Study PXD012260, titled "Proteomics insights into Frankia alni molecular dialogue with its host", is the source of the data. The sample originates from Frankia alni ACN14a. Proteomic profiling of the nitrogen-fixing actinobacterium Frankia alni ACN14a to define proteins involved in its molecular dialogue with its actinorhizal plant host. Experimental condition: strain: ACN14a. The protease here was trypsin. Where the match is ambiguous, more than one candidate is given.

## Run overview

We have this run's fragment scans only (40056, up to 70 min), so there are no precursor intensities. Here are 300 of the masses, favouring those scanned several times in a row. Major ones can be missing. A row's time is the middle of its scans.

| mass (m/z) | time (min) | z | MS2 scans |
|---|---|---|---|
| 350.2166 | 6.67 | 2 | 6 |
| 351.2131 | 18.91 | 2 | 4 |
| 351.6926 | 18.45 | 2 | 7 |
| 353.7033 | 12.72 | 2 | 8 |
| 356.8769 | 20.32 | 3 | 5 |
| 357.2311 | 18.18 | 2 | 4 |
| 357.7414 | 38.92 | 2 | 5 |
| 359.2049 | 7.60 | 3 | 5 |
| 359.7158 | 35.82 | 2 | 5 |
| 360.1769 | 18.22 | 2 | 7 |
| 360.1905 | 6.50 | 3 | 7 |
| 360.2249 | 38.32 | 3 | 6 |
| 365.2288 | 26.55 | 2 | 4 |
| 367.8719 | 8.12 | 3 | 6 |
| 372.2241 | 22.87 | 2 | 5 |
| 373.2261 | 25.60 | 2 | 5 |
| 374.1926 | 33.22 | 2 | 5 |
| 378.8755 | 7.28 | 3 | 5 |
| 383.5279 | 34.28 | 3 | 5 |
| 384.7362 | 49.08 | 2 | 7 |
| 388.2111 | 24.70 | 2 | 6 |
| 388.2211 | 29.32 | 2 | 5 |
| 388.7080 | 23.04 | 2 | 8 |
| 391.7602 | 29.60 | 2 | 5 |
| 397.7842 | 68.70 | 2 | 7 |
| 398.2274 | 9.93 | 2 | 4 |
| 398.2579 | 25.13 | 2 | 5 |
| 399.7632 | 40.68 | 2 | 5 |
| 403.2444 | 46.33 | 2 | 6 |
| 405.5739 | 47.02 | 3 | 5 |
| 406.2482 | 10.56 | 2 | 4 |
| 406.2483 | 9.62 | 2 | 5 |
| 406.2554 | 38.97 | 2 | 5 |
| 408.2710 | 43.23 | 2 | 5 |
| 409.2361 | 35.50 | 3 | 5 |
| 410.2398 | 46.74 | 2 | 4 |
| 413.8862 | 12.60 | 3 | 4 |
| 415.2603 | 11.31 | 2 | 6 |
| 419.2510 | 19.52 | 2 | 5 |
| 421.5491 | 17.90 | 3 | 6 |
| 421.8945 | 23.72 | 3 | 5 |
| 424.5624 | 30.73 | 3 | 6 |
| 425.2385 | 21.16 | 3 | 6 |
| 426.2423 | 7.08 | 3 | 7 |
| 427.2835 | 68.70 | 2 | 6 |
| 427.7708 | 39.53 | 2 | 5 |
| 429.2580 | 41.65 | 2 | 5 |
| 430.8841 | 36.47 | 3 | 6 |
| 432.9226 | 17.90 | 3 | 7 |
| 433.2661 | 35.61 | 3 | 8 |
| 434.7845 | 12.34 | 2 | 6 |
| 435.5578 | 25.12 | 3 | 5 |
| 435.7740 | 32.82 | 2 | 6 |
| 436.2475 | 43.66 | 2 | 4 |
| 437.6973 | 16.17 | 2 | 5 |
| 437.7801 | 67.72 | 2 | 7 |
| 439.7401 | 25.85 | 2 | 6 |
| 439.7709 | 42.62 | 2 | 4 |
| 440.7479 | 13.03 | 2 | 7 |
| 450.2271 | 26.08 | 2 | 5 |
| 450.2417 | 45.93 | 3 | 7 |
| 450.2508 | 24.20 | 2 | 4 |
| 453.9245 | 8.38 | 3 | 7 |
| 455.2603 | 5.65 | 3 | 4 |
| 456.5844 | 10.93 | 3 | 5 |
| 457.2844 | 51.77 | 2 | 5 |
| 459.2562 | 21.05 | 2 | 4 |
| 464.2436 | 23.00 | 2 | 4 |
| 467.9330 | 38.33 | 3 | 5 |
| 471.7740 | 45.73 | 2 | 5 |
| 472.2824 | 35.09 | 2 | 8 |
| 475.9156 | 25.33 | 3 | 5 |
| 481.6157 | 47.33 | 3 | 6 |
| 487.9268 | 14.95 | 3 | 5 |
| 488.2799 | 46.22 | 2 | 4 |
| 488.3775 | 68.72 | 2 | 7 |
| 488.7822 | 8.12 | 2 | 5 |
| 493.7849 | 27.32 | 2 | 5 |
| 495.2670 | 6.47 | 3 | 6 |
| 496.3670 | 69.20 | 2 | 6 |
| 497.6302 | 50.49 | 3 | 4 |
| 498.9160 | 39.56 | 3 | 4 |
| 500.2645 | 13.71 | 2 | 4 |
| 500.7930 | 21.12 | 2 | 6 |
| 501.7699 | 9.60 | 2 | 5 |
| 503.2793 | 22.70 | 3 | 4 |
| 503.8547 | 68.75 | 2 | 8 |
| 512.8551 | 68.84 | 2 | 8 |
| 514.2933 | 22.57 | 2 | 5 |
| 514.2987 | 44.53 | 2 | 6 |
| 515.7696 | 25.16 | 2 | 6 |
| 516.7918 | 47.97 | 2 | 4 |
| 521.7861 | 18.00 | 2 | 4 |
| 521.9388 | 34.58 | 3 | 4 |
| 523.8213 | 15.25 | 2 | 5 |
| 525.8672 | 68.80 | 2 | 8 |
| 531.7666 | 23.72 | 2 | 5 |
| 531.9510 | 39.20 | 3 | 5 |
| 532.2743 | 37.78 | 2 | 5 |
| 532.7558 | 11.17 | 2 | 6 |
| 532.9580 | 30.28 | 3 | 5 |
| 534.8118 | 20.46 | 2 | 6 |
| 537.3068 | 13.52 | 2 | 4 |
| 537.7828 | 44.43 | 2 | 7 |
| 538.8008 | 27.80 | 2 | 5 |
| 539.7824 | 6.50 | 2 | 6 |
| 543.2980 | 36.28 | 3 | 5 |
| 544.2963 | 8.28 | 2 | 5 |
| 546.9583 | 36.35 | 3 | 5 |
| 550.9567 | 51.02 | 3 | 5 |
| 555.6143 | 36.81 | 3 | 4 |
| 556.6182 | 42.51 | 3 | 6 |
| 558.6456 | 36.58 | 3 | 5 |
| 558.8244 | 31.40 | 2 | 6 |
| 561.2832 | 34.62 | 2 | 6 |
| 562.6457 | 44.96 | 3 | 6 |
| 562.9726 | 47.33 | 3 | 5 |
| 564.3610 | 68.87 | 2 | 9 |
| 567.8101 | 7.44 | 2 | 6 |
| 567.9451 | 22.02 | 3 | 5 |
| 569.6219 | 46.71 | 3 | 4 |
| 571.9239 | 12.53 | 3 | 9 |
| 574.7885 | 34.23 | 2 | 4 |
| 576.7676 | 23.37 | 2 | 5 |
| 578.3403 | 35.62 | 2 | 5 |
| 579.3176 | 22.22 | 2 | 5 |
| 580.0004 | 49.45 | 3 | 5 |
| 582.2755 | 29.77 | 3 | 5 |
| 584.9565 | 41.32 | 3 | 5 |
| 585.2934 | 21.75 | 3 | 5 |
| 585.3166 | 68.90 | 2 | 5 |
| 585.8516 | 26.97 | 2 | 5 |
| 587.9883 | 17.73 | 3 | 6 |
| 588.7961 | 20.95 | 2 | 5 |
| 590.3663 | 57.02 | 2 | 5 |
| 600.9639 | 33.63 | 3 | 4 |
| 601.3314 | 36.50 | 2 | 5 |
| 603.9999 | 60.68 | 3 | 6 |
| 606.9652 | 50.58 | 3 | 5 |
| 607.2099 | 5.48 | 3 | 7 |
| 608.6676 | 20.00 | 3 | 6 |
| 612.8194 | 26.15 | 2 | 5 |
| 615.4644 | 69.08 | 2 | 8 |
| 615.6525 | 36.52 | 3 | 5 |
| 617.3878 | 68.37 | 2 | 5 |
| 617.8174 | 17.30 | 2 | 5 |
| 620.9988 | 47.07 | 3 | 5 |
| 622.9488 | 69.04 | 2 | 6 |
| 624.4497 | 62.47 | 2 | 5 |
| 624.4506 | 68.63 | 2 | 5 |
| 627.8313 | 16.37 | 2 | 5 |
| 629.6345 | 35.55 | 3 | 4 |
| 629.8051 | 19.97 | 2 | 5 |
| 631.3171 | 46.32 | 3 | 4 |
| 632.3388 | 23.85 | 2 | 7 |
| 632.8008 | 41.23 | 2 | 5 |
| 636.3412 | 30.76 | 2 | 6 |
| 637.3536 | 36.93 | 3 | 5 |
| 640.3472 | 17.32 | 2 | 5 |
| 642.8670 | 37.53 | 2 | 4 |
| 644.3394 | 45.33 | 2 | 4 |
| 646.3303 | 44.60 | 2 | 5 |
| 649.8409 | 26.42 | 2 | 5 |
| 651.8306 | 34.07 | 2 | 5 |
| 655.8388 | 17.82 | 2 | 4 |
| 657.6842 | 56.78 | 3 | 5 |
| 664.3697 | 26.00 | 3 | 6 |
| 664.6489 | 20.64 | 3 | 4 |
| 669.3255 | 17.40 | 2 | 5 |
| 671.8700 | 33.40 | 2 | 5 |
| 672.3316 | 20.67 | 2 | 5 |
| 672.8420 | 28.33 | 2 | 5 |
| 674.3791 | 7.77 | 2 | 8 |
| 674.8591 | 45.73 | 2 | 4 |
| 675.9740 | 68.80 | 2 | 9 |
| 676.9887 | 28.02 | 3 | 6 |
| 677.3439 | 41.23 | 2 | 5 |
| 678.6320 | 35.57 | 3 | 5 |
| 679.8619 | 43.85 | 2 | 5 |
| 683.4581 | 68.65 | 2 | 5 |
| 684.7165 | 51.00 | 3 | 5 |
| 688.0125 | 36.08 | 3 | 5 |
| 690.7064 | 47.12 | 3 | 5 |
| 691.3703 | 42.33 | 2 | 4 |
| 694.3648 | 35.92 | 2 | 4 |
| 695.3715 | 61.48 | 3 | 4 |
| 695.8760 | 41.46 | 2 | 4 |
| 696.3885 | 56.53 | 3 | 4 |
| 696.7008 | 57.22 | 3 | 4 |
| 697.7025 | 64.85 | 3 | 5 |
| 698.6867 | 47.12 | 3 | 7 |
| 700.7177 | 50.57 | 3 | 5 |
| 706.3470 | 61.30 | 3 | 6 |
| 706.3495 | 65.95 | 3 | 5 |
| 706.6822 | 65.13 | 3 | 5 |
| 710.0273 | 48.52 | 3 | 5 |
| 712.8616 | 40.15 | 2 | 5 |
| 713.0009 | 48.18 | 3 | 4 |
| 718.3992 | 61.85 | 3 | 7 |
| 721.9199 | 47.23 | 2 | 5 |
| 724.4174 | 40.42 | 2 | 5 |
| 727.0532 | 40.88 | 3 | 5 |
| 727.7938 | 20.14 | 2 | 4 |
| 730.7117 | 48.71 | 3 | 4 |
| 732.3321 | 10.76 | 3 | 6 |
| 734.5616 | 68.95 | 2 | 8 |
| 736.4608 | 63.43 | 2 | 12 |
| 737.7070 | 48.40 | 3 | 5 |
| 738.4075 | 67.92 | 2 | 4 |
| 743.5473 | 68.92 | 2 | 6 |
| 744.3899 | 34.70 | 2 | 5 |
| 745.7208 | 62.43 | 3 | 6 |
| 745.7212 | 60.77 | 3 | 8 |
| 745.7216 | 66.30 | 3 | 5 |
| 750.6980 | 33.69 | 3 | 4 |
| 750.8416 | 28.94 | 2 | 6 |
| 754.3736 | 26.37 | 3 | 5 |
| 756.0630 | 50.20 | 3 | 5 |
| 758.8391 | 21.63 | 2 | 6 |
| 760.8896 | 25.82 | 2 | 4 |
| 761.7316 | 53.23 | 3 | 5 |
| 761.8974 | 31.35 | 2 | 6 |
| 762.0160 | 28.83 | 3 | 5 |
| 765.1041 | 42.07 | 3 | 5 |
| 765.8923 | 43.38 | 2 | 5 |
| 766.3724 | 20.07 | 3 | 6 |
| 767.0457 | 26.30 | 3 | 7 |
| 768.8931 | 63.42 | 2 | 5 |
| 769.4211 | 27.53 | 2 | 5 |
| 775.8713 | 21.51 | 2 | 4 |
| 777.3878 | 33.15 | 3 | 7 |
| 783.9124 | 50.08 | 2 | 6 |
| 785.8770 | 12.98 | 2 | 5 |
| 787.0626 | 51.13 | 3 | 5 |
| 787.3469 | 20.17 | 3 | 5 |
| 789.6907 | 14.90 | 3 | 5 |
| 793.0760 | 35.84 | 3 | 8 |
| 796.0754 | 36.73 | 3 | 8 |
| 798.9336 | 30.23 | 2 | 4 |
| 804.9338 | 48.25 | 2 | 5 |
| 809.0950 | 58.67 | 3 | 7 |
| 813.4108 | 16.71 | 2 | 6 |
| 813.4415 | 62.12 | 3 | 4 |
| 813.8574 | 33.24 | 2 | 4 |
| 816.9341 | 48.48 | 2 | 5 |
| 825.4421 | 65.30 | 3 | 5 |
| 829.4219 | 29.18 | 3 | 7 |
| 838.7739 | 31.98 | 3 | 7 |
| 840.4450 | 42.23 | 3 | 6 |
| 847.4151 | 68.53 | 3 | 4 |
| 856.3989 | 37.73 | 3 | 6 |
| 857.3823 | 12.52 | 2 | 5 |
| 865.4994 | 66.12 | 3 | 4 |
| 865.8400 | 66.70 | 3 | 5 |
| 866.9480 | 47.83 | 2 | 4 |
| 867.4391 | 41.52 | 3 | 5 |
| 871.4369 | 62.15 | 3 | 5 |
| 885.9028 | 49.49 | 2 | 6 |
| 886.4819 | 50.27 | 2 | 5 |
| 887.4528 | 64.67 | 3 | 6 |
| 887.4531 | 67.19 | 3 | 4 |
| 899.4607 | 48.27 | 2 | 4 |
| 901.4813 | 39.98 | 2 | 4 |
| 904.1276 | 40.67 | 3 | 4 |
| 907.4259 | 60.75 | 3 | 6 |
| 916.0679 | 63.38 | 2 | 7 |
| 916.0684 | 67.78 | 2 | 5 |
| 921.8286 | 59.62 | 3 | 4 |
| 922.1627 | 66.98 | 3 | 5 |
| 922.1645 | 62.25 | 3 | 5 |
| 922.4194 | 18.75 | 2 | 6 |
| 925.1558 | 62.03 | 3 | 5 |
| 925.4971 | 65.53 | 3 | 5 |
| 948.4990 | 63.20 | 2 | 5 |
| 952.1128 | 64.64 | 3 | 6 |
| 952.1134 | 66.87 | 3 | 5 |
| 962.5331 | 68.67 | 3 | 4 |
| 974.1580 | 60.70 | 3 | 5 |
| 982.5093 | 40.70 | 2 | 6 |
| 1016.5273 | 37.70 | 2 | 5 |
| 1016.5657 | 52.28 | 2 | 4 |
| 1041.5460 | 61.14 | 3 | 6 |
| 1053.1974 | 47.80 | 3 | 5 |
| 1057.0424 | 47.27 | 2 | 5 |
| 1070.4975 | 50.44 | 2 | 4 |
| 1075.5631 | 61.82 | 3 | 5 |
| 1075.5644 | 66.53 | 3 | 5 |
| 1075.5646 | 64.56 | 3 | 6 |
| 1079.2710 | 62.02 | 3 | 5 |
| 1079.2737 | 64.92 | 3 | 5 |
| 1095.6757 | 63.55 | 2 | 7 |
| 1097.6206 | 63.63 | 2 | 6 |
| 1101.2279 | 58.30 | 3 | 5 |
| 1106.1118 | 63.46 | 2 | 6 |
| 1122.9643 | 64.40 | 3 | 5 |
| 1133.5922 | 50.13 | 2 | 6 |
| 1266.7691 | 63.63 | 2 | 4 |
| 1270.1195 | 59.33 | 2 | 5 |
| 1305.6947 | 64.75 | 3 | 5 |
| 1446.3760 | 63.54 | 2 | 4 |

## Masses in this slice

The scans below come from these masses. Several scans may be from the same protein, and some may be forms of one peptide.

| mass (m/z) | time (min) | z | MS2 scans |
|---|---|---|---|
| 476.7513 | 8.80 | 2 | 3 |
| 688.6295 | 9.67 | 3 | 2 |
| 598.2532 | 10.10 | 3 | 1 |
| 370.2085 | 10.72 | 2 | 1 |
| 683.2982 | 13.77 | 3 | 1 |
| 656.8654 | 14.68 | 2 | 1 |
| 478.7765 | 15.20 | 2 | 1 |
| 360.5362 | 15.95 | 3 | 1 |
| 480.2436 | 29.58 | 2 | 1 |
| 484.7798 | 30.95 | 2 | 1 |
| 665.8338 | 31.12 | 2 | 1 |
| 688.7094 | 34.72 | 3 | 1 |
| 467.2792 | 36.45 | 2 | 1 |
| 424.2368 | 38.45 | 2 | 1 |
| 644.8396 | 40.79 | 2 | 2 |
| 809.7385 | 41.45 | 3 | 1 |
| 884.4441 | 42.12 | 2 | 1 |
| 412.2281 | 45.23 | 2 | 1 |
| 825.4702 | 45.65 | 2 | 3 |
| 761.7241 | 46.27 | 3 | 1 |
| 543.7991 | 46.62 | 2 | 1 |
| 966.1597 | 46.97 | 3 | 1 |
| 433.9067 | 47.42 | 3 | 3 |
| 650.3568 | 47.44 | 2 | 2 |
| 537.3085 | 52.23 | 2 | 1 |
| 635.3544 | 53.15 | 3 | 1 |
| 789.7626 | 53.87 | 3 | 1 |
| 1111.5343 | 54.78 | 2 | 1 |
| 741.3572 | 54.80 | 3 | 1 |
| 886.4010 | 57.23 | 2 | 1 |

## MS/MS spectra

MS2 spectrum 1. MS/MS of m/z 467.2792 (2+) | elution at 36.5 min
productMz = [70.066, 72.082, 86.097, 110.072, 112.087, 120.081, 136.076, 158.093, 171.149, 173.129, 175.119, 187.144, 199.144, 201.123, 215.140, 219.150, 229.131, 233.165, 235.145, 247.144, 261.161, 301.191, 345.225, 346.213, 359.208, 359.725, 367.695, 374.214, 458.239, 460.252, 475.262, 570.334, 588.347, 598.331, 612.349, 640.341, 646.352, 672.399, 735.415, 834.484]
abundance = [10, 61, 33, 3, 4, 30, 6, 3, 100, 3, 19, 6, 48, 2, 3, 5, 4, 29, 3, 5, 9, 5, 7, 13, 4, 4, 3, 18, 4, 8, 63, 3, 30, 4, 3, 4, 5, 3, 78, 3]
Peak annotations: 72.082 imm(V) | 86.097 imm(L/I) | 112.087 imm(R-NH3) | 120.081 imm(F) | 158.093 y1-NH3 | 175.119 y1 | 345.225 y3
What it could be:
  SAAFLVLGR (45%)
From: Signaling protein with a PAS domain (FRAAL0771, Q0RSL8), if the peptide is right

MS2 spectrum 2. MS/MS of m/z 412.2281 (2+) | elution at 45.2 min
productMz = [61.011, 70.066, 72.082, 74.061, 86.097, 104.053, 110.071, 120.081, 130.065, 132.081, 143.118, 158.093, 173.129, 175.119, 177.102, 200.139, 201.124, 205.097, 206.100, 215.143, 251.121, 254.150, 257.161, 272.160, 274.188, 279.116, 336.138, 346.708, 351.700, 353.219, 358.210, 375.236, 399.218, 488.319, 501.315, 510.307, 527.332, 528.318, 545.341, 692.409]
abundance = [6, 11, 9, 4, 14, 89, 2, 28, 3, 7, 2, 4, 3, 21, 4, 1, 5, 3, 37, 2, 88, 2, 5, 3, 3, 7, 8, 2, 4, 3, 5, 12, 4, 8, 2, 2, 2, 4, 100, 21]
Peak annotations: 72.082 imm(V) | 74.061 imm(T) | 86.097 imm(L/I) | 104.053 imm(M) | 120.081 imm(F) | 158.093 y1-NH3 | 173.129 int(TV-CO) | 175.119 y1 | 177.102 int(FG-CO) | 201.124 int(TV) | 205.097 int(FG) | 251.121 a2 | 254.150 int(GLT-H2O) | 257.161 y2-NH3 | 272.160 int(GLT) | 274.188 y2 | 279.116 b2 | 336.138 b3 | 346.708 y6^2+ | 358.210 y3-NH3 | 375.236 y3 | 488.319 y4 | 527.332 y5-H2O | 528.318 y5-NH3 | 545.341 y5 | 692.409 y6
What it could be:
  MFGLTVR (99%)
From: ABM domain-containing protein (FRAAL1510, Q0RQK8)

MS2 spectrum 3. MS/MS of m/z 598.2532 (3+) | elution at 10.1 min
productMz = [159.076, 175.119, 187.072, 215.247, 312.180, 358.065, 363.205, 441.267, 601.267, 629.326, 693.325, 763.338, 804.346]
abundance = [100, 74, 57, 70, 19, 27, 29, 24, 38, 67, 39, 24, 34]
Peak annotations: 159.076 a2 | 175.119 y1 | 187.072 b2 | 312.180 y2 | 601.267 y9^2+ | 629.326 y5-CH4SO | 693.325 y5
What it could be:
  DAFEEHENQPHM(ox)HR (90%)
From: ABM domain-containing protein (FRAAL1510, Q0RQK8)

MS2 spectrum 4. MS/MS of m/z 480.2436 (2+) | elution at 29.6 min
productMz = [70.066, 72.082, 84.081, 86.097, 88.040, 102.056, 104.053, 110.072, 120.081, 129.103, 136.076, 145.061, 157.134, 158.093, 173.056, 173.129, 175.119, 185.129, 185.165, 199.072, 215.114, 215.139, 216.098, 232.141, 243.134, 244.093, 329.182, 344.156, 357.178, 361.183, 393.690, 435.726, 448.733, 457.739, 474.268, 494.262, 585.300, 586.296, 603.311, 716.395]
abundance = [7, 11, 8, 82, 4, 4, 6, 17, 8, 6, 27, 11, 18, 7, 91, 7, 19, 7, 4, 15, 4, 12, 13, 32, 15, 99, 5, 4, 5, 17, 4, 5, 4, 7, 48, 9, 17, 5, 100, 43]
Peak annotations: 86.097 imm(L/I) | 88.040 a1 | 102.056 imm(E) | 145.061 a2 | 157.134 int(AI-CO) | 158.093 y1-NH3 | 173.056 b2 | 175.119 y1 | 185.129 int(AI) | 215.114 y2-NH3 | 215.139 int(IE-CO) | 216.098 a3 | 232.141 y2 | 243.134 int(IE) | 244.093 b3 | 329.182 a4 | 344.156 y3-NH3 | 357.178 b4 | 361.183 y3 | 474.268 y4 | 585.300 y5-H2O | 603.311 y5 | 716.395 y6
What it could be:
  DGAIEIEGR (99%)
From: Translation initiation factor IF-1 (infA, Q0RRP8)

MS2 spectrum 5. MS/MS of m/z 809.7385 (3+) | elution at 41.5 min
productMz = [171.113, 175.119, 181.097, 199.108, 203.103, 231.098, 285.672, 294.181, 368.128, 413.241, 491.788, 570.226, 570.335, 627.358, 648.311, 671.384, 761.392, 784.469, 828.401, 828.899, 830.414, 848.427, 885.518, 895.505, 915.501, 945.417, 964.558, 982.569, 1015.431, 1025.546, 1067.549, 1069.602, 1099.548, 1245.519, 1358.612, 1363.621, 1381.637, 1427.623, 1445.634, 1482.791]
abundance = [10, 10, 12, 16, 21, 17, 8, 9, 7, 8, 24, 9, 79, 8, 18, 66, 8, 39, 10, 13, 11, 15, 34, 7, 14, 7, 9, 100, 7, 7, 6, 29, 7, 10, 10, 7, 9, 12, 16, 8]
Peak annotations: 171.113 int(PT-CO) | 175.119 y1 | 181.097 int(PT-H2O) | 199.108 int(PT) | 203.103 a2 | 231.098 b2 | 285.672 y5^2+ | 368.128 int(M(ox)GY) | 413.241 int(PTIT) | 491.788 y9^2+ | 570.335 y5 | 648.311 int(PLHGQD) | 671.384 y6 | 784.469 y7 | 885.518 y8 | 915.501 y17^2+ | 945.417 b8 | 964.558 y9-H2O | 982.569 y9 | 1025.546 y19^2+ | 1069.602 y10 | 1245.519 b11 | 1358.612 b12 | 1381.637 b13-CH4SO | 1427.623 b13-H2O | 1445.634 b13 | 1482.791 y14
What it could be:
  TEM(ox)GYPLHGQDLSPTITPVQAR (99%)
From: Aminomethyltransferase (gcvT, Q0RFF6)

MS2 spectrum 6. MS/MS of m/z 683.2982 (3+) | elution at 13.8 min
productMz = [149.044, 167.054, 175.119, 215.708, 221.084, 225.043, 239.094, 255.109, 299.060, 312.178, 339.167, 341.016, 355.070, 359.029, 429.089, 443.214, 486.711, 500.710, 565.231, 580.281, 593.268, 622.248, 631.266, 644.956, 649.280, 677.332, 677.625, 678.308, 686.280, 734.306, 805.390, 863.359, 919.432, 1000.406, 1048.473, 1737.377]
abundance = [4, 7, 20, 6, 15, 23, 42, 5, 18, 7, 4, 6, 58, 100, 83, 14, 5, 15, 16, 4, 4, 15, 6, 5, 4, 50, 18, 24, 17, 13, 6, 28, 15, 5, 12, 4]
Peak annotations: 175.119 y1 | 255.109 b2-NH3 | 312.178 y2 | 339.167 y5^2+ | 443.214 y3 | 500.710 b8^2+ | 565.231 b9^2+ | 580.281 y4 | 593.268 y9^2+ | 622.248 b10^2+ | 644.956 y15^3+ | 649.280 y10-NH3^2+ | 677.332 y5 | 677.625 precursor-NH3^3+ | 686.280 b11^2+ | 734.306 b6 | 805.390 y6 | 863.359 b7 | 919.432 y7 | 1000.406 b8 | 1048.473 y8
What it could be:
  DRDAFEEHENQPHMHR (99%)
From: ABM domain-containing protein (FRAAL1510, Q0RQK8)

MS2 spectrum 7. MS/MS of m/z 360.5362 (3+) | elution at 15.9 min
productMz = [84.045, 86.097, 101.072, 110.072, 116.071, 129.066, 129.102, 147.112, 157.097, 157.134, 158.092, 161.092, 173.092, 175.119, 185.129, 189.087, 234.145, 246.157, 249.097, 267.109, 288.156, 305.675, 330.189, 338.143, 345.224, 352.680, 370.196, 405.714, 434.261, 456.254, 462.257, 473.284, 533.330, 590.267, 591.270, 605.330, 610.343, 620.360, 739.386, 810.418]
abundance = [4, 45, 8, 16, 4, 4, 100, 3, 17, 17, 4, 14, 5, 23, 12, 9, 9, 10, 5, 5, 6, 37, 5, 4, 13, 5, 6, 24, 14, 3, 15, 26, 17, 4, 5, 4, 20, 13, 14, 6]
Peak annotations: 84.045 imm(E-H2O) | 86.097 imm(L/I) | 101.072 imm(Q) | 110.072 imm(H) | 129.102 a2 | 157.097 b2 | 157.134 int(LA-CO) | 158.092 y1-NH3 | 175.119 y1 | 185.129 int(LA) | 249.097 int(EH-H2O) | 267.109 int(EH) | 305.675 y5^2+ | 338.143 int(AEH) | 345.224 y3 | 370.196 y6^2+ | 405.714 y7^2+ | 456.254 y4-NH3 | 462.257 y8^2+ | 473.284 y4 | 610.343 y5 | 739.386 y6 | 810.418 y7
What it could be:
  GVLAEHQAVR (99%)
From: Aminomethyltransferase (gcvT, Q0RFF6)

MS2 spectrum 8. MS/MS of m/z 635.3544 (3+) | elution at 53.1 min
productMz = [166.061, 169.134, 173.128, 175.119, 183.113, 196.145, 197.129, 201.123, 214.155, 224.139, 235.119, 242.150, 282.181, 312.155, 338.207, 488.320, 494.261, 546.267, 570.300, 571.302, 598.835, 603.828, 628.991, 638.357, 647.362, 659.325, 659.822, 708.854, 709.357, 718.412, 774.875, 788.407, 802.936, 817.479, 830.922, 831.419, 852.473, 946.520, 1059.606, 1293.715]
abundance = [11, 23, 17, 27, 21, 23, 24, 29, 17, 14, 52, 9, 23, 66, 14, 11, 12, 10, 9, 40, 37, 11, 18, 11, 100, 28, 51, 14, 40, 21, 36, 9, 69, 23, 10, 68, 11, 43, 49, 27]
Peak annotations: 169.134 int(VP-CO) | 173.128 a2 | 175.119 y1 | 183.113 b2-H2O | 197.129 int(VP) | 201.123 b2 | 235.119 int(PH) | 282.181 b3-H2O | 312.155 int(PVD) | 488.320 y4 | 546.267 int(PVDPH) | 598.835 y10^2+ | 638.357 y11-H2O^2+ | 647.362 y11^2+ | 718.412 y6 | 802.936 y14^2+ | 817.479 y7 | 852.473 y15^2+ | 946.520 y8 | 1059.606 y9 | 1293.715 y11
What it could be:
  ISVPVDPHLEVTEIVTR (99%)
From: 3-polyprenyl-4-hydroxybenzoate decarboxylase (ubiD, Q0RRZ4)

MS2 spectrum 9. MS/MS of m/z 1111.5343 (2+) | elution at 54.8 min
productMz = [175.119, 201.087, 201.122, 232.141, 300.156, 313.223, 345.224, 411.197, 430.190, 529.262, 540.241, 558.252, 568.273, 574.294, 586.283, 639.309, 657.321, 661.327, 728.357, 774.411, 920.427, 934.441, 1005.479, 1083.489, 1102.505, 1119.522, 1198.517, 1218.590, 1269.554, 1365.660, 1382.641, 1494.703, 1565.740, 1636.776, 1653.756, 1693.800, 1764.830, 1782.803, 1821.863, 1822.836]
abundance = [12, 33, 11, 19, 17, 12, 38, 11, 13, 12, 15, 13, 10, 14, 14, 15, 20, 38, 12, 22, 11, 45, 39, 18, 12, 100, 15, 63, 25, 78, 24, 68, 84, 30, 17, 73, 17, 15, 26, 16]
Peak annotations: 175.119 y1 | 201.087 b2 | 201.122 int(VT) | 232.141 y2 | 300.156 b3 | 345.224 y3 | 430.190 int(LSND) | 529.262 b6 | 568.273 b7-H2O | 574.294 y5 | 586.283 b7 | 639.309 b8-H2O | 657.321 b8 | 661.327 y6 | 728.357 b9 | 774.411 y7 | 934.441 y8 | 1005.479 y9 | 1119.522 y10 | 1218.590 y11 | 1365.660 y12 | 1494.703 y13 | 1565.740 y14 | 1636.776 y15 | 1693.800 y16 | 1764.830 y17 | 1821.863 y18
What it could be:
  AEVTGAGAAEFVNAC(cam)LSNDLGR (99%)
From: Aminomethyltransferase (gcvT, Q0RFF6)

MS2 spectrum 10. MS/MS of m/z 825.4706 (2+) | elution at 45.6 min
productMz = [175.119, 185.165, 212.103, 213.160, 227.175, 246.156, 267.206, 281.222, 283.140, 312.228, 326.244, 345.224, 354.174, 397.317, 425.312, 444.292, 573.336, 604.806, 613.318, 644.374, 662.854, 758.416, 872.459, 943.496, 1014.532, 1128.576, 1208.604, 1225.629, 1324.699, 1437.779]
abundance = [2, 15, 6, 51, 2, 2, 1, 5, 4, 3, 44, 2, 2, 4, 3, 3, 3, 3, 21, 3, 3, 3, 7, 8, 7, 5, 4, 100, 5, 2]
Peak annotations: 175.119 y1 | 185.165 a2 | 212.103 int(PN) | 213.160 b2 | 227.175 int(LL) | 246.156 y2 | 283.140 int(PNA) | 326.244 b3 | 345.224 y3 | 397.317 a4 | 425.312 b4 | 444.292 y4 | 573.336 y5 | 604.806 y12-NH3^2+ | 613.318 y12^2+ | 644.374 y6 | 662.854 y13^2+ | 758.416 y7 | 872.459 y8 | 943.496 y9 | 1014.532 y10 | 1128.576 y11 | 1208.604 y12-NH3 | 1225.629 y12 | 1324.699 y13 | 1437.779 y14
What it could be:
  VLLVPNAANNAEVVAR (99%)
From: Aminomethyltransferase (gcvT, Q0RFF6)

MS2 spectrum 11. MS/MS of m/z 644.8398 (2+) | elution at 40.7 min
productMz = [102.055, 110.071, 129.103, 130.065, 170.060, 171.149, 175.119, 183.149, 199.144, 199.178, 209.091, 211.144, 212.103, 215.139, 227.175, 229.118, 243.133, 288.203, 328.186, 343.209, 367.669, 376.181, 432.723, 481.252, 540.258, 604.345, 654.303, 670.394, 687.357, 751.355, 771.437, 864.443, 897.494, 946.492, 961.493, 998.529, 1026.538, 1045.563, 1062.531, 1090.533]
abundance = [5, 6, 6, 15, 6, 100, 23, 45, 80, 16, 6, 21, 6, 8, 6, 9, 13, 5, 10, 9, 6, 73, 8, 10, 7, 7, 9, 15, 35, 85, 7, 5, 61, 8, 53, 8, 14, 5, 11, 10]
Peak annotations: 102.055 imm(E) | 171.149 a2 | 175.119 y1 | 183.149 int(PL-CO) | 199.144 b2 | 211.144 int(PL) | 212.103 int(PN) | 229.118 int(VE) | 328.186 b3 | 367.669 y6-NH3^2+ | 376.181 y6^2+ | 432.723 y7^2+ | 481.252 y8^2+ | 540.258 y4 | 654.303 y5 | 687.357 y6-CH4SO | 751.355 y6 | 864.443 y7 | 897.494 y8-CH4SO | 961.493 y8 | 1026.538 y9-CH4SO | 1090.533 y9
What it could be:
  VVEPLPNAM(ox)FR (99%)
From: Translation initiation factor IF-1 (infA, Q0RRP8)

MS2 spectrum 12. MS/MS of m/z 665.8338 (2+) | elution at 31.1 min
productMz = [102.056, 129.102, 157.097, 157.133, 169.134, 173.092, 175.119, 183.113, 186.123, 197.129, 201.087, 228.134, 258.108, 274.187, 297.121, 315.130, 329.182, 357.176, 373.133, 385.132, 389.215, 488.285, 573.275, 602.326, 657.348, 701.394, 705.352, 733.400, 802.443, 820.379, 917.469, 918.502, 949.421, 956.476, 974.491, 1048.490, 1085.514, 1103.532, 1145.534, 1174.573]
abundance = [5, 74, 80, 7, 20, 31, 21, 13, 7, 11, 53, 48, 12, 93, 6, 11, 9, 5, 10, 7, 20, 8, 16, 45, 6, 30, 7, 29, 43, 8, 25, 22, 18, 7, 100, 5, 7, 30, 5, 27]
Peak annotations: 102.056 imm(E) | 129.102 a2 | 157.097 b2 | 173.092 int(AE-CO) | 175.119 y1 | 201.087 int(AE) | 228.134 b3 | 258.108 int(AEG) | 274.187 y2 | 329.182 a4 | 357.176 b4 | 373.133 int(AEGD) | 389.215 y3 | 488.285 y4 | 602.326 y5 | 701.394 y6 | 802.443 y7 | 917.469 y8 | 956.476 y9-H2O | 974.491 y9 | 1085.514 y10-H2O | 1103.532 y10 | 1174.573 y11
What it could be:
  GVAEGDTVNVDVR (99%)
From: Aminomethyltransferase (gcvT, Q0RFF6)
Probable co-eluting peptide: ALPVEDGESAVSR/2 at m/z 665.33, with 705.352 y7 | 820.379 y8 | 949.421 y9 | 1048.490 y10

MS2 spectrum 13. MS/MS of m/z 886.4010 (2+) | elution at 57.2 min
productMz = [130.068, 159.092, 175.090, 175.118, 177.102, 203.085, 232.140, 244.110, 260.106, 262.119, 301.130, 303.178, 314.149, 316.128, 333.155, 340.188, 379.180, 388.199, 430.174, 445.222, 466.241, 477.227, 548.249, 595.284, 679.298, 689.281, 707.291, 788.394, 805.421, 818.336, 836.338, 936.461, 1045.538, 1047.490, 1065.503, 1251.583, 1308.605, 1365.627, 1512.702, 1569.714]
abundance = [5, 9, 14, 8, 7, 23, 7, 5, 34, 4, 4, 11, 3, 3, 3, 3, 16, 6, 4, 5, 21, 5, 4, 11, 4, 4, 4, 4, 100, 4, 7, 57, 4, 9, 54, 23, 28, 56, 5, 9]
Peak annotations: 159.092 imm(W) | 175.090 a2 | 175.118 y1 | 203.085 b2 | 232.140 y2 | 244.110 int(GW) | 260.106 b3 | 262.119 int(GFG) | 301.130 int(GGW) | 303.178 y3 | 316.128 int(WE) | 333.155 int(AGFG) | 340.188 int(PIE) | 430.174 int(GGWE) | 466.241 y4 | 595.284 y5 | 679.298 a7 | 689.281 b7-H2O | 707.291 b7 | 788.394 y7-NH3 | 805.421 y7 | 818.336 b8-H2O | 836.338 b8 | 936.461 y8 | 1047.490 y9-H2O | 1065.503 y9 | 1251.583 y10 | 1308.605 y11 | 1365.627 y12 | 1512.702 y13 | 1569.714 y14
What it could be:
  MAGFGGWEMPIEYAGR (99%)
From: Aminomethyltransferase (gcvT, Q0RFF6)

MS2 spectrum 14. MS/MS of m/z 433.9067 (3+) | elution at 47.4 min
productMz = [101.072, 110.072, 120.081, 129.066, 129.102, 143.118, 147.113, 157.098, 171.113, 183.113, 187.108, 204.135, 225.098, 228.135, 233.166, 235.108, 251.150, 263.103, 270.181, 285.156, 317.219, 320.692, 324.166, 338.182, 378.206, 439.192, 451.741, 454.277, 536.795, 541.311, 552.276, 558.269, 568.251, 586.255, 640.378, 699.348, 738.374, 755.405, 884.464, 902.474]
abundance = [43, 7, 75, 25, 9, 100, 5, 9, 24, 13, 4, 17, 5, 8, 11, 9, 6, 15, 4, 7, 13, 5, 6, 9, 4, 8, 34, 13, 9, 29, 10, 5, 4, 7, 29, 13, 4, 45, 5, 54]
Peak annotations: 101.072 a2 | 110.072 imm(H) | 120.081 imm(F) | 129.066 b2 | 129.102 y1-H2O | 143.118 int(AV-CO) | 147.113 y1 | 157.098 int(VG) | 171.113 int(AV) | 187.108 y2-NH3 | 204.135 y2 | 225.098 int(SH) | 228.135 b3 | 235.108 int(FD-CO) | 251.150 int(HL) | 263.103 int(FD) | 270.181 int(VGI) | 285.156 b4 | 317.219 y3 | 320.692 y6^2+ | 324.166 int(VSH) | 338.182 int(SHL) | 378.206 y7^2+ | 439.192 int(DVSH) | 451.741 y8^2+ | 454.277 y4 | 536.795 y10^2+ | 541.311 y5 | 640.378 y6 | 738.374 y7-NH3 | 755.405 y7 | 884.464 y8-H2O | 902.474 y8
What it could be:
  GAVGIFDVSHLGK (99%)
From: Aminomethyltransferase (gcvT, Q0RFF6)

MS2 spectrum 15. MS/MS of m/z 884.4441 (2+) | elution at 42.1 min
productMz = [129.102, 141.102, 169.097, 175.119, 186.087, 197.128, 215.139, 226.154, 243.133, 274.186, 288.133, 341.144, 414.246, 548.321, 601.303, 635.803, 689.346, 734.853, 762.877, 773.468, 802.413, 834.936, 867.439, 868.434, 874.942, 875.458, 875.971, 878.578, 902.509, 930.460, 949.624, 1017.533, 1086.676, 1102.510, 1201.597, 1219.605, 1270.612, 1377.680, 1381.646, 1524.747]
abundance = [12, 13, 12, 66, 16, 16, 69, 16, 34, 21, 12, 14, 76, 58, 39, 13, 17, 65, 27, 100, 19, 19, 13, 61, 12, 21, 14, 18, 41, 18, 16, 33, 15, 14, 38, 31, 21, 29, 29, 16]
Peak annotations: none made
What it could be: no reliable match
Part of the spectrum fits: WRPELADPAETDPAGDGATATDPAAR/3 at m/z 884.42, with 175.119 y1 | 414.246 y4 | 868.434 b7 | 930.460 y10 | 1102.510 y12 | 1381.646 b12

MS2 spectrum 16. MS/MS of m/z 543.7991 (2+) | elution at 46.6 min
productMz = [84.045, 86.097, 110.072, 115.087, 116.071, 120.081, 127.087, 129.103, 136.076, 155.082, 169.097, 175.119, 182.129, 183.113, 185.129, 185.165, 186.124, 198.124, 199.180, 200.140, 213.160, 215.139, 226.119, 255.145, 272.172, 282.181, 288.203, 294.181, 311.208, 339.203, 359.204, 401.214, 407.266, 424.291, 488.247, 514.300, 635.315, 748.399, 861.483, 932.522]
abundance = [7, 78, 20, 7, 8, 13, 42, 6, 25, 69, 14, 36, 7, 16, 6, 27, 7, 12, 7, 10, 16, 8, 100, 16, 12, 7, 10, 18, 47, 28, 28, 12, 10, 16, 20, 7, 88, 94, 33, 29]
Peak annotations: 84.045 imm(E-H2O) | 86.097 imm(L/I) | 120.081 imm(F) | 127.087 a2 | 155.082 b2 | 169.097 int(PA) | 175.119 y1 | 185.129 int(AL) | 198.124 a3 | 226.119 b3 | 255.145 y2-NH3 | 272.172 y2 | 282.181 int(PAL) | 311.208 a4 | 339.203 b4 | 359.204 y3 | 488.247 y4 | 635.315 y5 | 748.399 y6 | 861.483 y7 | 932.522 y8
What it could be:
  GPALLFESPR (99%)
From: 3-polyprenyl-4-hydroxybenzoate decarboxylase (ubiD, Q0RRZ4)

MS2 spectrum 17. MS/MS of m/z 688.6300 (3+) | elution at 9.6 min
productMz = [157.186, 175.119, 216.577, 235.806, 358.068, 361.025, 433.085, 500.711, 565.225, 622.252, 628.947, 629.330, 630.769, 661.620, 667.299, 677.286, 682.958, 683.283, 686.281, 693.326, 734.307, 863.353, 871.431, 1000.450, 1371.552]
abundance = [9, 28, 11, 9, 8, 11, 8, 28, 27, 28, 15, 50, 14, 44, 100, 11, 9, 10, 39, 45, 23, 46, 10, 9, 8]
Against scan 6, this peptide measures about 16.00 Da heavier. Shared peaks include that scan's b6, b7, b8^2+, b9^2+, b10^2+, b11^2+ and y1. Moved by the same mass: that scan's y5 to 693.326.
Peak annotations: 175.119 y1 | 500.711 b8^2+ | 565.225 b9^2+ | 622.252 b10^2+ | 629.330 y5-CH4SO | 667.299 precursor-CH4SO^3+ | 677.286 b11-H2O^2+ | 682.958 precursor-NH3^3+ | 686.281 b11^2+ | 693.326 y5 | 734.307 b6 | 863.353 b7 | 871.431 y7-CH4SO | 1371.552 b11
What it could be:
  DRDAFEEHENQPHM(ox)HR (90%)
From: ABM domain-containing protein (FRAAL1510, Q0RQK8)

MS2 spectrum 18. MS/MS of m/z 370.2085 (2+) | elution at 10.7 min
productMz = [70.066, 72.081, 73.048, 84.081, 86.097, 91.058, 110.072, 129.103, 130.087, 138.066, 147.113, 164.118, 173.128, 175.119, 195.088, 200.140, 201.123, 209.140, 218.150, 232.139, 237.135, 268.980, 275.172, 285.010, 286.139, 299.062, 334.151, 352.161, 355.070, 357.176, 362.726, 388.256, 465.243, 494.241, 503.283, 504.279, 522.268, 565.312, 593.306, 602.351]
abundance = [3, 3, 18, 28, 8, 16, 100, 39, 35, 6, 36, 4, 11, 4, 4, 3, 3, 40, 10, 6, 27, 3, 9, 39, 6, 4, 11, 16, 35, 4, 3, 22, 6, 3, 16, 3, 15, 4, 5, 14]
Peak annotations: 72.081 imm(V) | 84.081 imm(K-NH3) | 86.097 imm(L/I) | 110.072 imm(H) | 129.103 y1-H2O | 130.087 y1-NH3 | 147.113 y1 | 200.140 y2-H2O | 201.123 y2-NH3 | 209.140 a2 | 218.150 y2 | 237.135 b2 | 275.172 y3 | 286.139 int(DLG) | 334.151 b3-H2O | 352.161 b3 | 357.176 int(DLGA) | 388.256 y4 | 465.243 b4 | 503.283 y5 | 522.268 b5 | 565.312 a6 | 593.306 b6 | 602.351 y6
What it could be:
  HVDLGAK (99%)
From: Aminomethyltransferase (gcvT, Q0RFF6)

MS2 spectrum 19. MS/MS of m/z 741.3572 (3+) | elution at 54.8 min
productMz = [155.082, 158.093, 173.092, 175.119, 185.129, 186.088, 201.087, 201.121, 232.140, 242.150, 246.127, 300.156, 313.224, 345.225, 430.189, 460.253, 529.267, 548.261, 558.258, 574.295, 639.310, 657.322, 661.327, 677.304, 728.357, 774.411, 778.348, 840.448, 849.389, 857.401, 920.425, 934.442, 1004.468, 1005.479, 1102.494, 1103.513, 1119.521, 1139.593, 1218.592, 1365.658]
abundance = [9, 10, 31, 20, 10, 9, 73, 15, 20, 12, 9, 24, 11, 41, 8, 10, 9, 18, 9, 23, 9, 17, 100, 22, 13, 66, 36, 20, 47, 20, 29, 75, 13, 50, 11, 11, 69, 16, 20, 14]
Same neutral mass as scan 9, in a different charge state and at about the same time. Recurring here: that scan's y5, y6, y7, y8, y9, y10, y11 and y12.
Peak annotations: 158.093 y1-NH3 | 173.092 a2 | 175.119 y1 | 186.088 int(NA) | 201.087 b2 | 232.140 y2 | 300.156 b3 | 345.225 y3 | 460.253 y4 | 529.267 b6 | 574.295 y5 | 639.310 b8-H2O | 657.322 b8 | 661.327 y6 | 728.357 b9 | 774.411 y7 | 857.401 b10 | 934.442 y8 | 1004.468 b11 | 1005.479 y9 | 1102.494 y10-NH3 | 1119.521 y10 | 1218.592 y11 | 1365.658 y12
What it could be:
  AEVTGAGAAEFVNAC(cam)LSNDLGR (99%)
From: Aminomethyltransferase (gcvT, Q0RFF6)

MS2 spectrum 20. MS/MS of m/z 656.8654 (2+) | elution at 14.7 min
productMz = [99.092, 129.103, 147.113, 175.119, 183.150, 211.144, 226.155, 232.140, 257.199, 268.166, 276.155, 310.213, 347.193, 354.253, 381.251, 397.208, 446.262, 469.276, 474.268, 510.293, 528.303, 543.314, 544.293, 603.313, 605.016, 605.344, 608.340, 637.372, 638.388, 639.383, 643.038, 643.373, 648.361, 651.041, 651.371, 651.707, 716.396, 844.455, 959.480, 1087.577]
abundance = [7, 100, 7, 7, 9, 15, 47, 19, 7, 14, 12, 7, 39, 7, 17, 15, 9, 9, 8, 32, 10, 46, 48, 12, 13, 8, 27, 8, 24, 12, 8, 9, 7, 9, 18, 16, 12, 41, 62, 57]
Against scan 4, this peptide measures about 353.24 Da heavier. The peaks in common include that scan's y1, y2, y4, y5 and y6.
Peak annotations: 175.119 y1 | 226.155 b2 | 232.140 y2 | 257.199 int(KK) | 354.253 b3 | 469.276 b4 | 474.268 y4 | 544.293 y10^2+ | 603.313 y5 | 608.340 y11^2+ | 716.396 y6 | 844.455 y8 | 959.480 y9 | 1087.577 y10
What it could be:
  PKKDGAIEIEGR (99%)
From: Translation initiation factor IF-1 (infA, Q0RRP8)

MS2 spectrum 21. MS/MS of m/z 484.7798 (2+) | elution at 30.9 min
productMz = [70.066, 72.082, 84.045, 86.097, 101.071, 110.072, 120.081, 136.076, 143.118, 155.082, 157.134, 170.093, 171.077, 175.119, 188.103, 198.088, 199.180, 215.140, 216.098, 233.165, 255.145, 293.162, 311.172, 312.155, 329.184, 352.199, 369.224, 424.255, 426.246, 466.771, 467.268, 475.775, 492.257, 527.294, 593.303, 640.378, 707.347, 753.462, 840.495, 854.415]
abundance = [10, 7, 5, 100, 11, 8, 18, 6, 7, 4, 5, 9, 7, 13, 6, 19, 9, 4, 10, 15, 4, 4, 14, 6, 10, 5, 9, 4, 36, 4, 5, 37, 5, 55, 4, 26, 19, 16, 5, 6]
Peak annotations: 70.066 imm(P) | 84.045 imm(Q-NH3) | 86.097 imm(L/I) | 101.071 a1 | 155.082 int(GP) | 175.119 y1 | 188.103 a2 | 198.088 b2-H2O | 215.140 int(LT) | 216.098 b2 | 255.145 y2-NH3 | 311.172 b3-H2O | 312.155 b3-NH3 | 329.184 b3 | 352.199 y3-NH3 | 369.224 y3 | 424.255 b4-H2O | 426.246 y4 | 475.775 precursor-H2O^2+ | 527.294 y5 | 640.378 y6 | 753.462 y7 | 840.495 y8
What it could be:
  QSLLTGPPR (99%)
From: ABM domain-containing protein (FRAAL1510, Q0RQK8)
Probable co-eluting peptide: IFNTYGPR/2 at m/z 484.25, with 492.257 y4 | 593.303 y5 | 707.347 y6 | 854.415 y7

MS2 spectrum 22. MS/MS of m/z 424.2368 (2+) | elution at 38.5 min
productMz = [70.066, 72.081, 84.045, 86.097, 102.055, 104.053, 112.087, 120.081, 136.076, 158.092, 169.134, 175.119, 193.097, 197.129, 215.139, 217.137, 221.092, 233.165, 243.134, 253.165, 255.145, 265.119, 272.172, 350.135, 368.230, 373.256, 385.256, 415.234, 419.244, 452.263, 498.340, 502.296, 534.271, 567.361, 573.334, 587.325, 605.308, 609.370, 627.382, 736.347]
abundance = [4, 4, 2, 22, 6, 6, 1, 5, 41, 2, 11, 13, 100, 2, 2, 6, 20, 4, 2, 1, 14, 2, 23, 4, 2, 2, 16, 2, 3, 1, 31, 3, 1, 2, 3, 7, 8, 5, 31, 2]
Peak annotations: 70.066 imm(P) | 84.045 imm(E-H2O) | 86.097 imm(L/I) | 102.055 imm(E) | 112.087 imm(R-NH3) | 136.076 imm(Y) | 158.092 y1-NH3 | 175.119 y1 | 193.097 a2 | 215.139 int(EL-CO) | 221.092 b2 | 243.134 int(EL) | 255.145 y2-NH3 | 272.172 y2 | 350.135 b3 | 368.230 y3-NH3 | 385.256 y3 | 415.234 precursor-H2O^2+ | 498.340 y4 | 609.370 y5-H2O | 627.382 y5
What it could be:
  GYELLPR (99%)
From: Aminomethyltransferase (gcvT, Q0RFF6)
Probable co-eluting peptide: LMADIMR/2 at m/z 425.22, with 419.244 y3 | 534.271 y4 | 605.308 y5 | 736.347 y6

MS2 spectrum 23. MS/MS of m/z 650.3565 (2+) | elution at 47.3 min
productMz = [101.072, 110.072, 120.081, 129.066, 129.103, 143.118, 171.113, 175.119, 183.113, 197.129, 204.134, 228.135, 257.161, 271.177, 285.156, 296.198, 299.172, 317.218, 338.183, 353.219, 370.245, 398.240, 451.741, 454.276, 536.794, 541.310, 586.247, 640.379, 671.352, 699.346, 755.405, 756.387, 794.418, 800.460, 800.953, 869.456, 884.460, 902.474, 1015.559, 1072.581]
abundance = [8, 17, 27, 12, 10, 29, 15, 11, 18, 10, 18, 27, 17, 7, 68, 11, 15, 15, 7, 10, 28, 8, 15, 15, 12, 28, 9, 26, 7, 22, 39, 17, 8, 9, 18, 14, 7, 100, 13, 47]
The same neutral mass as scan 14, in a different charge state and at about the same time. Shared peaks include scan 14's y3, y4, y5, y6, y7, y8, y8^2+ and y10^2+.
Peak annotations: 101.072 a2 | 110.072 imm(H) | 120.081 imm(F) | 129.066 b2 | 129.103 y1-H2O | 143.118 int(AV-CO) | 171.113 int(AV) | 204.134 y2 | 228.135 b3 | 257.161 a4 | 285.156 b4 | 317.218 y3 | 338.183 int(SHL) | 370.245 a5 | 398.240 b5 | 451.741 y8^2+ | 454.276 y4 | 536.794 y10^2+ | 541.310 y5 | 640.379 y6 | 755.405 y7 | 884.460 y8-H2O | 902.474 y8 | 1015.559 y9 | 1072.581 y10
What it could be:
  GAVGIFDVSHLGK (99%)
From: Aminomethyltransferase (gcvT, Q0RFF6)

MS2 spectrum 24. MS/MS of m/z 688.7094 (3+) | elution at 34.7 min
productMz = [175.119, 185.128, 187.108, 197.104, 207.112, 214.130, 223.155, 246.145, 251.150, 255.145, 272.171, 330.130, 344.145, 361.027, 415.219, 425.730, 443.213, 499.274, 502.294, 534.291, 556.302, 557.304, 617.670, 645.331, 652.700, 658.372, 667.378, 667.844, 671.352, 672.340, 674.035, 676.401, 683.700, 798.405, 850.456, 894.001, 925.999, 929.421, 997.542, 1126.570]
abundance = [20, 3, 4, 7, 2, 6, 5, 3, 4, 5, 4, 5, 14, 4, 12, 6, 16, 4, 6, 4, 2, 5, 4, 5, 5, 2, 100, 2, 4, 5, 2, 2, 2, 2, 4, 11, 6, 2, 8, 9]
Peak annotations: 175.119 y1 | 197.104 b2-NH3 | 214.130 b2 | 255.145 y2-NH3 | 272.171 y2 | 499.274 y9^2+ | 534.291 b10^2+ | 557.304 y5 | 617.670 y17^3+ | 667.378 precursor-CH4SO^3+ | 676.401 y12^2+ | 894.001 y17-CH4SO^2+ | 925.999 y17^2+ | 997.542 y9
What it could be:
  GRPGPM(ox)TVVRPPFVPSTPR (90%)
From: Aminomethyltransferase (gcvT, Q0RFF6)

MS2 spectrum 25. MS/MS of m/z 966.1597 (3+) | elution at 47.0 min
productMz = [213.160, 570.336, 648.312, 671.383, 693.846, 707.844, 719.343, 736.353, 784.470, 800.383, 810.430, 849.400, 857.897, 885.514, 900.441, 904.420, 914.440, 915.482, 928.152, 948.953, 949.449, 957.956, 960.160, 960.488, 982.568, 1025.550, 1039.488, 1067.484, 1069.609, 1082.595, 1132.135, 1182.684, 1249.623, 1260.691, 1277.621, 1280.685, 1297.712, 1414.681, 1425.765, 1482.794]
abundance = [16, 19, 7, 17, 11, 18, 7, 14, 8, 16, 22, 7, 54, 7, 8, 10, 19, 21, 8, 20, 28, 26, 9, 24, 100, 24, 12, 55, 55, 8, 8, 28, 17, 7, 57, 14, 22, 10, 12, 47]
Relative to scan 5, this peptide measures about 469.26 Da heavier. Recurring here: that scan's y5, y6, y7, y8, y9, y10, y14 and y19^2+. Shifted by that mass: that scan's b8 to 1414.681 (b12 here).
Peak annotations: 570.336 y5 | 648.312 int(PLHGQD) | 671.383 y6 | 707.844 b12^2+ | 736.353 b13^2+ | 784.470 y7 | 800.383 b14^2+ | 810.430 y15^2+ | 857.897 b15^2+ | 885.514 y8 | 904.420 b8 | 914.440 b16^2+ | 948.953 b17-H2O^2+ | 949.449 b17-NH3^2+ | 957.956 b17^2+ | 960.160 precursor-H2O^3+ | 960.488 precursor-NH3^3+ | 982.568 y9 | 1025.550 y19^2+ | 1039.488 a9 | 1067.484 b9 | 1069.609 y10 | 1182.684 y11 | 1249.623 a11 | 1277.621 b11 | 1280.685 y12-NH3 | 1297.712 y12 | 1414.681 b12 | 1425.765 y13 | 1482.794 y14
What it could be:
  DTLRTEMGYPLHGQDLSPTITPVQAR (99%)
From: Aminomethyltransferase (gcvT, Q0RFF6)

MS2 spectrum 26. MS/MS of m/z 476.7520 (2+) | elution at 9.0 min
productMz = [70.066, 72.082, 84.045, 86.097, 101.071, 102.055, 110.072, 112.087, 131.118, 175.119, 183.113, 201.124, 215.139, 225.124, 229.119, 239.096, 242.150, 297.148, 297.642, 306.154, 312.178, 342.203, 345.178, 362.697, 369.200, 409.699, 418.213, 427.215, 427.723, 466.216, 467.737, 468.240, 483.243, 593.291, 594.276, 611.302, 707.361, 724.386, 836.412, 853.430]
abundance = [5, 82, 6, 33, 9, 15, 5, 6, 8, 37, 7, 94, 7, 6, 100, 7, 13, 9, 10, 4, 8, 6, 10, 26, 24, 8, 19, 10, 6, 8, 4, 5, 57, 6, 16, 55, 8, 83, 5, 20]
Peak annotations: 72.082 imm(V) | 84.045 imm(E-H2O) | 86.097 imm(L/I) | 101.071 imm(Q) | 102.055 imm(E) | 110.072 imm(H) | 112.087 imm(R-NH3) | 175.119 y1 | 201.124 a2 | 229.119 b2 | 242.150 int(LQ) | 297.642 y5-NH3^2+ | 306.154 y5^2+ | 312.178 y2 | 342.203 b3 | 362.697 y6^2+ | 369.200 y3 | 418.213 y7-H2O^2+ | 427.215 y7^2+ | 466.216 y4-NH3 | 468.240 precursor-NH3^2+ | 483.243 y4 | 594.276 y5-NH3 | 611.302 y5 | 707.361 y6-NH3 | 724.386 y6 | 853.430 y7
What it could be:
  VELQNGHR (99%)
From: Translation initiation factor IF-1 (infA, Q0RRP8)

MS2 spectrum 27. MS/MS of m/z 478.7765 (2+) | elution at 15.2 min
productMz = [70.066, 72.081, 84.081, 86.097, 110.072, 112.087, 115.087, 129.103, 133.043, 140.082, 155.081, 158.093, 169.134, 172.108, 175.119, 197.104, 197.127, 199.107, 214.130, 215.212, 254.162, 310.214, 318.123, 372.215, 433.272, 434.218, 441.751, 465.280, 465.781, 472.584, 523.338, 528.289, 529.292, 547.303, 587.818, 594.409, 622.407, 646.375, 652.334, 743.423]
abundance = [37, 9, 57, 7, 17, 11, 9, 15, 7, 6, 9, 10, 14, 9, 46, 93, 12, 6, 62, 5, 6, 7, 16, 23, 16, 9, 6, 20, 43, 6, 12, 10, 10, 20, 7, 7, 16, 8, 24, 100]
Peak annotations: 70.066 imm(P) | 72.081 imm(V) | 86.097 imm(L/I) | 112.087 imm(R-NH3) | 133.043 imm(C(cam)) | 158.093 y1-NH3 | 169.134 int(PV-CO) | 175.119 y1 | 197.104 b2-NH3 | 197.127 int(PV) | 214.130 b2 | 254.162 int(RP) | 310.214 int(PVI) | 318.123 y2-NH3 | 372.215 y6^2+ | 434.218 y3 | 441.751 y7-NH3^2+ | 523.338 b5 | 529.292 y4-H2O | 547.303 y4 | 594.409 a6 | 622.407 b6 | 646.375 y5 | 743.423 y6
What it could be:
  GRPVIVC(cam)R (99%)
From: Aminomethyltransferase (gcvT, Q0RFF6)

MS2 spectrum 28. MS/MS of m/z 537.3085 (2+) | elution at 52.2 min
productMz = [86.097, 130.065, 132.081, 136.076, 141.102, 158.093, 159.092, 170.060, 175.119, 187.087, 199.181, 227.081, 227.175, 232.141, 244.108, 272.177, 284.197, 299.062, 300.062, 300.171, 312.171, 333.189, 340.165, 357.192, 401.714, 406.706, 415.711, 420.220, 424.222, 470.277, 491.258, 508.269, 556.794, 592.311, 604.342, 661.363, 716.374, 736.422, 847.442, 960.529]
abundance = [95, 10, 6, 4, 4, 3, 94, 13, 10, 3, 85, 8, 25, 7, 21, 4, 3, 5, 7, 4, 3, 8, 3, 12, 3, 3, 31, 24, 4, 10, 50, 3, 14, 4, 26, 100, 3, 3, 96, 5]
Peak annotations: 86.097 imm(L/I) | 158.093 y1-NH3 | 159.092 imm(W) | 175.119 y1 | 199.181 a2 | 227.175 b2 | 232.141 y2 | 244.108 int(WG) | 272.177 int(LW-CO) | 300.171 int(LW) | 333.189 y3 | 357.192 int(LWG) | 415.711 y8-NH3^2+ | 420.220 y4 | 424.222 y8^2+ | 470.277 b4 | 491.258 y5 | 604.342 y6 | 661.363 y7 | 847.442 y8 | 960.529 y9
What it could be:
  LLWGLASTGR (99%)
From: Aminomethyltransferase (gcvT, Q0RFF6)

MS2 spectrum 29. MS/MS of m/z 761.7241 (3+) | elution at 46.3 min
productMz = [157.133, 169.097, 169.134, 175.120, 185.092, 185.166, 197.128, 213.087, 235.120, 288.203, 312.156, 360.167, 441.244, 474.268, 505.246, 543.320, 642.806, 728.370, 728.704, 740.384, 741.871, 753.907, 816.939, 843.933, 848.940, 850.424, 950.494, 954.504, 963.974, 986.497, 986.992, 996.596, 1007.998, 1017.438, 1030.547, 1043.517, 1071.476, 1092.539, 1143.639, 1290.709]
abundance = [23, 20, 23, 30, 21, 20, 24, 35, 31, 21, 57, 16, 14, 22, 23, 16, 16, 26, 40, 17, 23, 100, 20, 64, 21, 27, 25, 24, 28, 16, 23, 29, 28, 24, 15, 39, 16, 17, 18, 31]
Peak annotations: 185.092 a2 | 213.087 b2 | 312.156 b3 | 441.244 y5-CH4SO | 505.246 y5 | 642.806 y12^2+ | 740.384 precursor-CH4SO^3+ | 741.871 y14^2+ | 816.939 y16-CH4SO^2+ | 848.940 y16^2+ | 954.504 y18-CH4SO^2+ | 986.497 y18^2+ | 986.992 y18^2+ M+1 | 1071.476 y10
What it could be:
  DPVFQTIVVGRPPQEDGPM(ox)GK (90%)
  VPADNVGMVGVRDVVGQDGLER isolated at M+1 (5%)
From: 3-polyprenyl-4-hydroxybenzoate decarboxylase (ubiD, Q0RRZ4)

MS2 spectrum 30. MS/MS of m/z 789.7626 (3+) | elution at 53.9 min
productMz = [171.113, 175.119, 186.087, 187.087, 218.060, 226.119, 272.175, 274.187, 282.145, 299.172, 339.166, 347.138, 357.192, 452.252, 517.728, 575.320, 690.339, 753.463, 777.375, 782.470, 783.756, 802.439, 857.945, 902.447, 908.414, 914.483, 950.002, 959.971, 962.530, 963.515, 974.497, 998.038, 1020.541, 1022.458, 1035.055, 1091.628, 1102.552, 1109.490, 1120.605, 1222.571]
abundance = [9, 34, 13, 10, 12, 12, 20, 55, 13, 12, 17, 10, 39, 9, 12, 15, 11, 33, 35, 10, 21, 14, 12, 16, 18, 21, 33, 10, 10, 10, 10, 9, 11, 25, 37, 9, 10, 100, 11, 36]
Relative to scan 12, the neutral mass is about 1036.61 Da heavier. Recurring here: that scan's y1, y2, y7 and y9.
Peak annotations: 175.119 y1 | 186.087 b2 | 274.187 y2 | 282.145 b3-NH3 | 299.172 b3 | 339.166 b4-NH3 | 452.252 b5-NH3 | 783.756 precursor-H2O^3+ | 802.439 y7 | 857.945 y16^2+ | 914.483 y17^2+ | 950.002 y18^2+ | 974.497 y9 | 998.038 y19-NH3^2+ | 1035.055 y20^2+
What it could be:
  QGIGLALLDRGVAEGDTVNVDVR (90%)
From: Aminomethyltransferase (gcvT, Q0RFF6)

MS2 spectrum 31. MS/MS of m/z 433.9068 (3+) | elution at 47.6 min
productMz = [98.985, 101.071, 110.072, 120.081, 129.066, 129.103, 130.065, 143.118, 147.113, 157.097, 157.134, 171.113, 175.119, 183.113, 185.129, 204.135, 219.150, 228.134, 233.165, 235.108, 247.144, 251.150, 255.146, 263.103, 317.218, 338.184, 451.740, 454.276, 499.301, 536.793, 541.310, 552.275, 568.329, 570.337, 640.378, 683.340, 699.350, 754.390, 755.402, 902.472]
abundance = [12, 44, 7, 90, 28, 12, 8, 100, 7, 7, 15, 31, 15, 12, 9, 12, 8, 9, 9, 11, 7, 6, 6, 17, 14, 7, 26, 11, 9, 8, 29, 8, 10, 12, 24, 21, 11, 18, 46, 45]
Same neutral mass as scan 23, at another charge and at about the same time. Shared peaks include scan 23's y3, y4, y5, y6, y7, y8, y8^2+ and y10^2+.
Peak annotations: 101.071 a2 | 110.072 imm(H) | 120.081 imm(F) | 129.066 b2 | 129.103 y1-H2O | 143.118 int(AV-CO) | 147.113 y1 | 157.097 int(VG) | 171.113 int(AV) | 204.135 y2 | 228.134 b3 | 235.108 int(FD-CO) | 251.150 int(HL) | 263.103 int(FD) | 317.218 y3 | 338.184 int(SHL) | 451.740 y8^2+ | 454.276 y4 | 536.793 y10^2+ | 541.310 y5 | 640.378 y6 | 755.402 y7 | 902.472 y8
What it could be:
  GAVGIFDVSHLGK (99%)
From: Aminomethyltransferase (gcvT, Q0RFF6)

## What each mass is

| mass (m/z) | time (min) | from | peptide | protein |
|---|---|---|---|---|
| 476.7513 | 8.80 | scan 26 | VELQNGHR | infA |
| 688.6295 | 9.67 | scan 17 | DRDAFEEHENQPHM(ox)HR | ABM domain-containing protein (Q0RQK8) |
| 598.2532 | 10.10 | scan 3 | DAFEEHENQPHM(ox)HR | ABM domain-containing protein (Q0RQK8) |
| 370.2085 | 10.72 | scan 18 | HVDLGAK | gcvT |
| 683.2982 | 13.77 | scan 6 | DRDAFEEHENQPHMHR | ABM domain-containing protein (Q0RQK8) |
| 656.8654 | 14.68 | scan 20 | PKKDGAIEIEGR | infA |
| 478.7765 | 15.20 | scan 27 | GRPVIVC(cam)R | gcvT |
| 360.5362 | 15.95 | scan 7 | GVLAEHQAVR | gcvT |
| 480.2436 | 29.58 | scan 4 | DGAIEIEGR | infA |
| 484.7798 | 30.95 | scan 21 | QSLLTGPPR | ABM domain-containing protein (Q0RQK8) |
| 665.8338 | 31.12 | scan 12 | GVAEGDTVNVDVR | gcvT |
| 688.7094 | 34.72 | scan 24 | GRPGPM(ox)TVVRPPFVPSTPR | gcvT |
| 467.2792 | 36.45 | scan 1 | SAAFLVLGR (only a guess) | Signaling protein with a PAS domain (Q0RSL8), if the peptide is right |
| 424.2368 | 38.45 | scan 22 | GYELLPR | gcvT |
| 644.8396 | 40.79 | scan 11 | VVEPLPNAM(ox)FR | infA |
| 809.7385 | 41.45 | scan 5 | TEM(ox)GYPLHGQDLSPTITPVQAR | gcvT |
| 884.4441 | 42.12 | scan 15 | unlabelled | - |
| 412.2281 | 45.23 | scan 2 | MFGLTVR | ABM domain-containing protein (Q0RQK8) |
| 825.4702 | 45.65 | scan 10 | VLLVPNAANNAEVVAR | gcvT |
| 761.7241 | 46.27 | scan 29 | DPVFQTIVVGRPPQEDGPM(ox)GK | ubiD |
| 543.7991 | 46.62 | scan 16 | GPALLFESPR | ubiD |
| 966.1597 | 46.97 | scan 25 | DTLRTEMGYPLHGQDLSPTITPVQAR | gcvT |
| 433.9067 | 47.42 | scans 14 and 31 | GAVGIFDVSHLGK | gcvT |
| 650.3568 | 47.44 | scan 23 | GAVGIFDVSHLGK | gcvT |
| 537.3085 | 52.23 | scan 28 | LLWGLASTGR | gcvT |
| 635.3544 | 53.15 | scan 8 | ISVPVDPHLEVTEIVTR | ubiD |
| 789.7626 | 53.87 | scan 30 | QGIGLALLDRGVAEGDTVNVDVR | gcvT |
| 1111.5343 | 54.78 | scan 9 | AEVTGAGAAEFVNAC(cam)LSNDLGR | gcvT |
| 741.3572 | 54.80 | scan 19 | AEVTGAGAAEFVNAC(cam)LSNDLGR | gcvT |
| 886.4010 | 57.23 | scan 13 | MAGFGGWEMPIEYAGR | gcvT |

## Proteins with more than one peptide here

- Scans 2, 3, 6, 17 and 21: 4 peptides of ABM domain-containing protein (FRAAL1510, Q0RQK8). These scans cover residues 1-7, 59-74 and 80-88 of its 106 residues.
- Scans 4, 11, 20 and 26: 4 peptides of Translation initiation factor IF-1 (infA, Q0RRP8). These scans cover residues 2-32 of its 73 residues.
- Scans 5, 7, 9, 10, 12, 13, 14, 18, 19, 22, 23, 24, 25, 27, 28, 30 and 31: 14 peptides of Aminomethyltransferase (gcvT, Q0RFF6). These scans cover residues 13-80, 112-127, 180-187, 195-201, 230-255, 284-293 and 324-365 of its 365 residues.
- Scans 8, 16 and 29: 3 peptides of 3-polyprenyl-4-hydroxybenzoate decarboxylase (ubiD, Q0RRZ4). These scans cover residues 38-54, 60-69 and 322-342 of its 499 residues.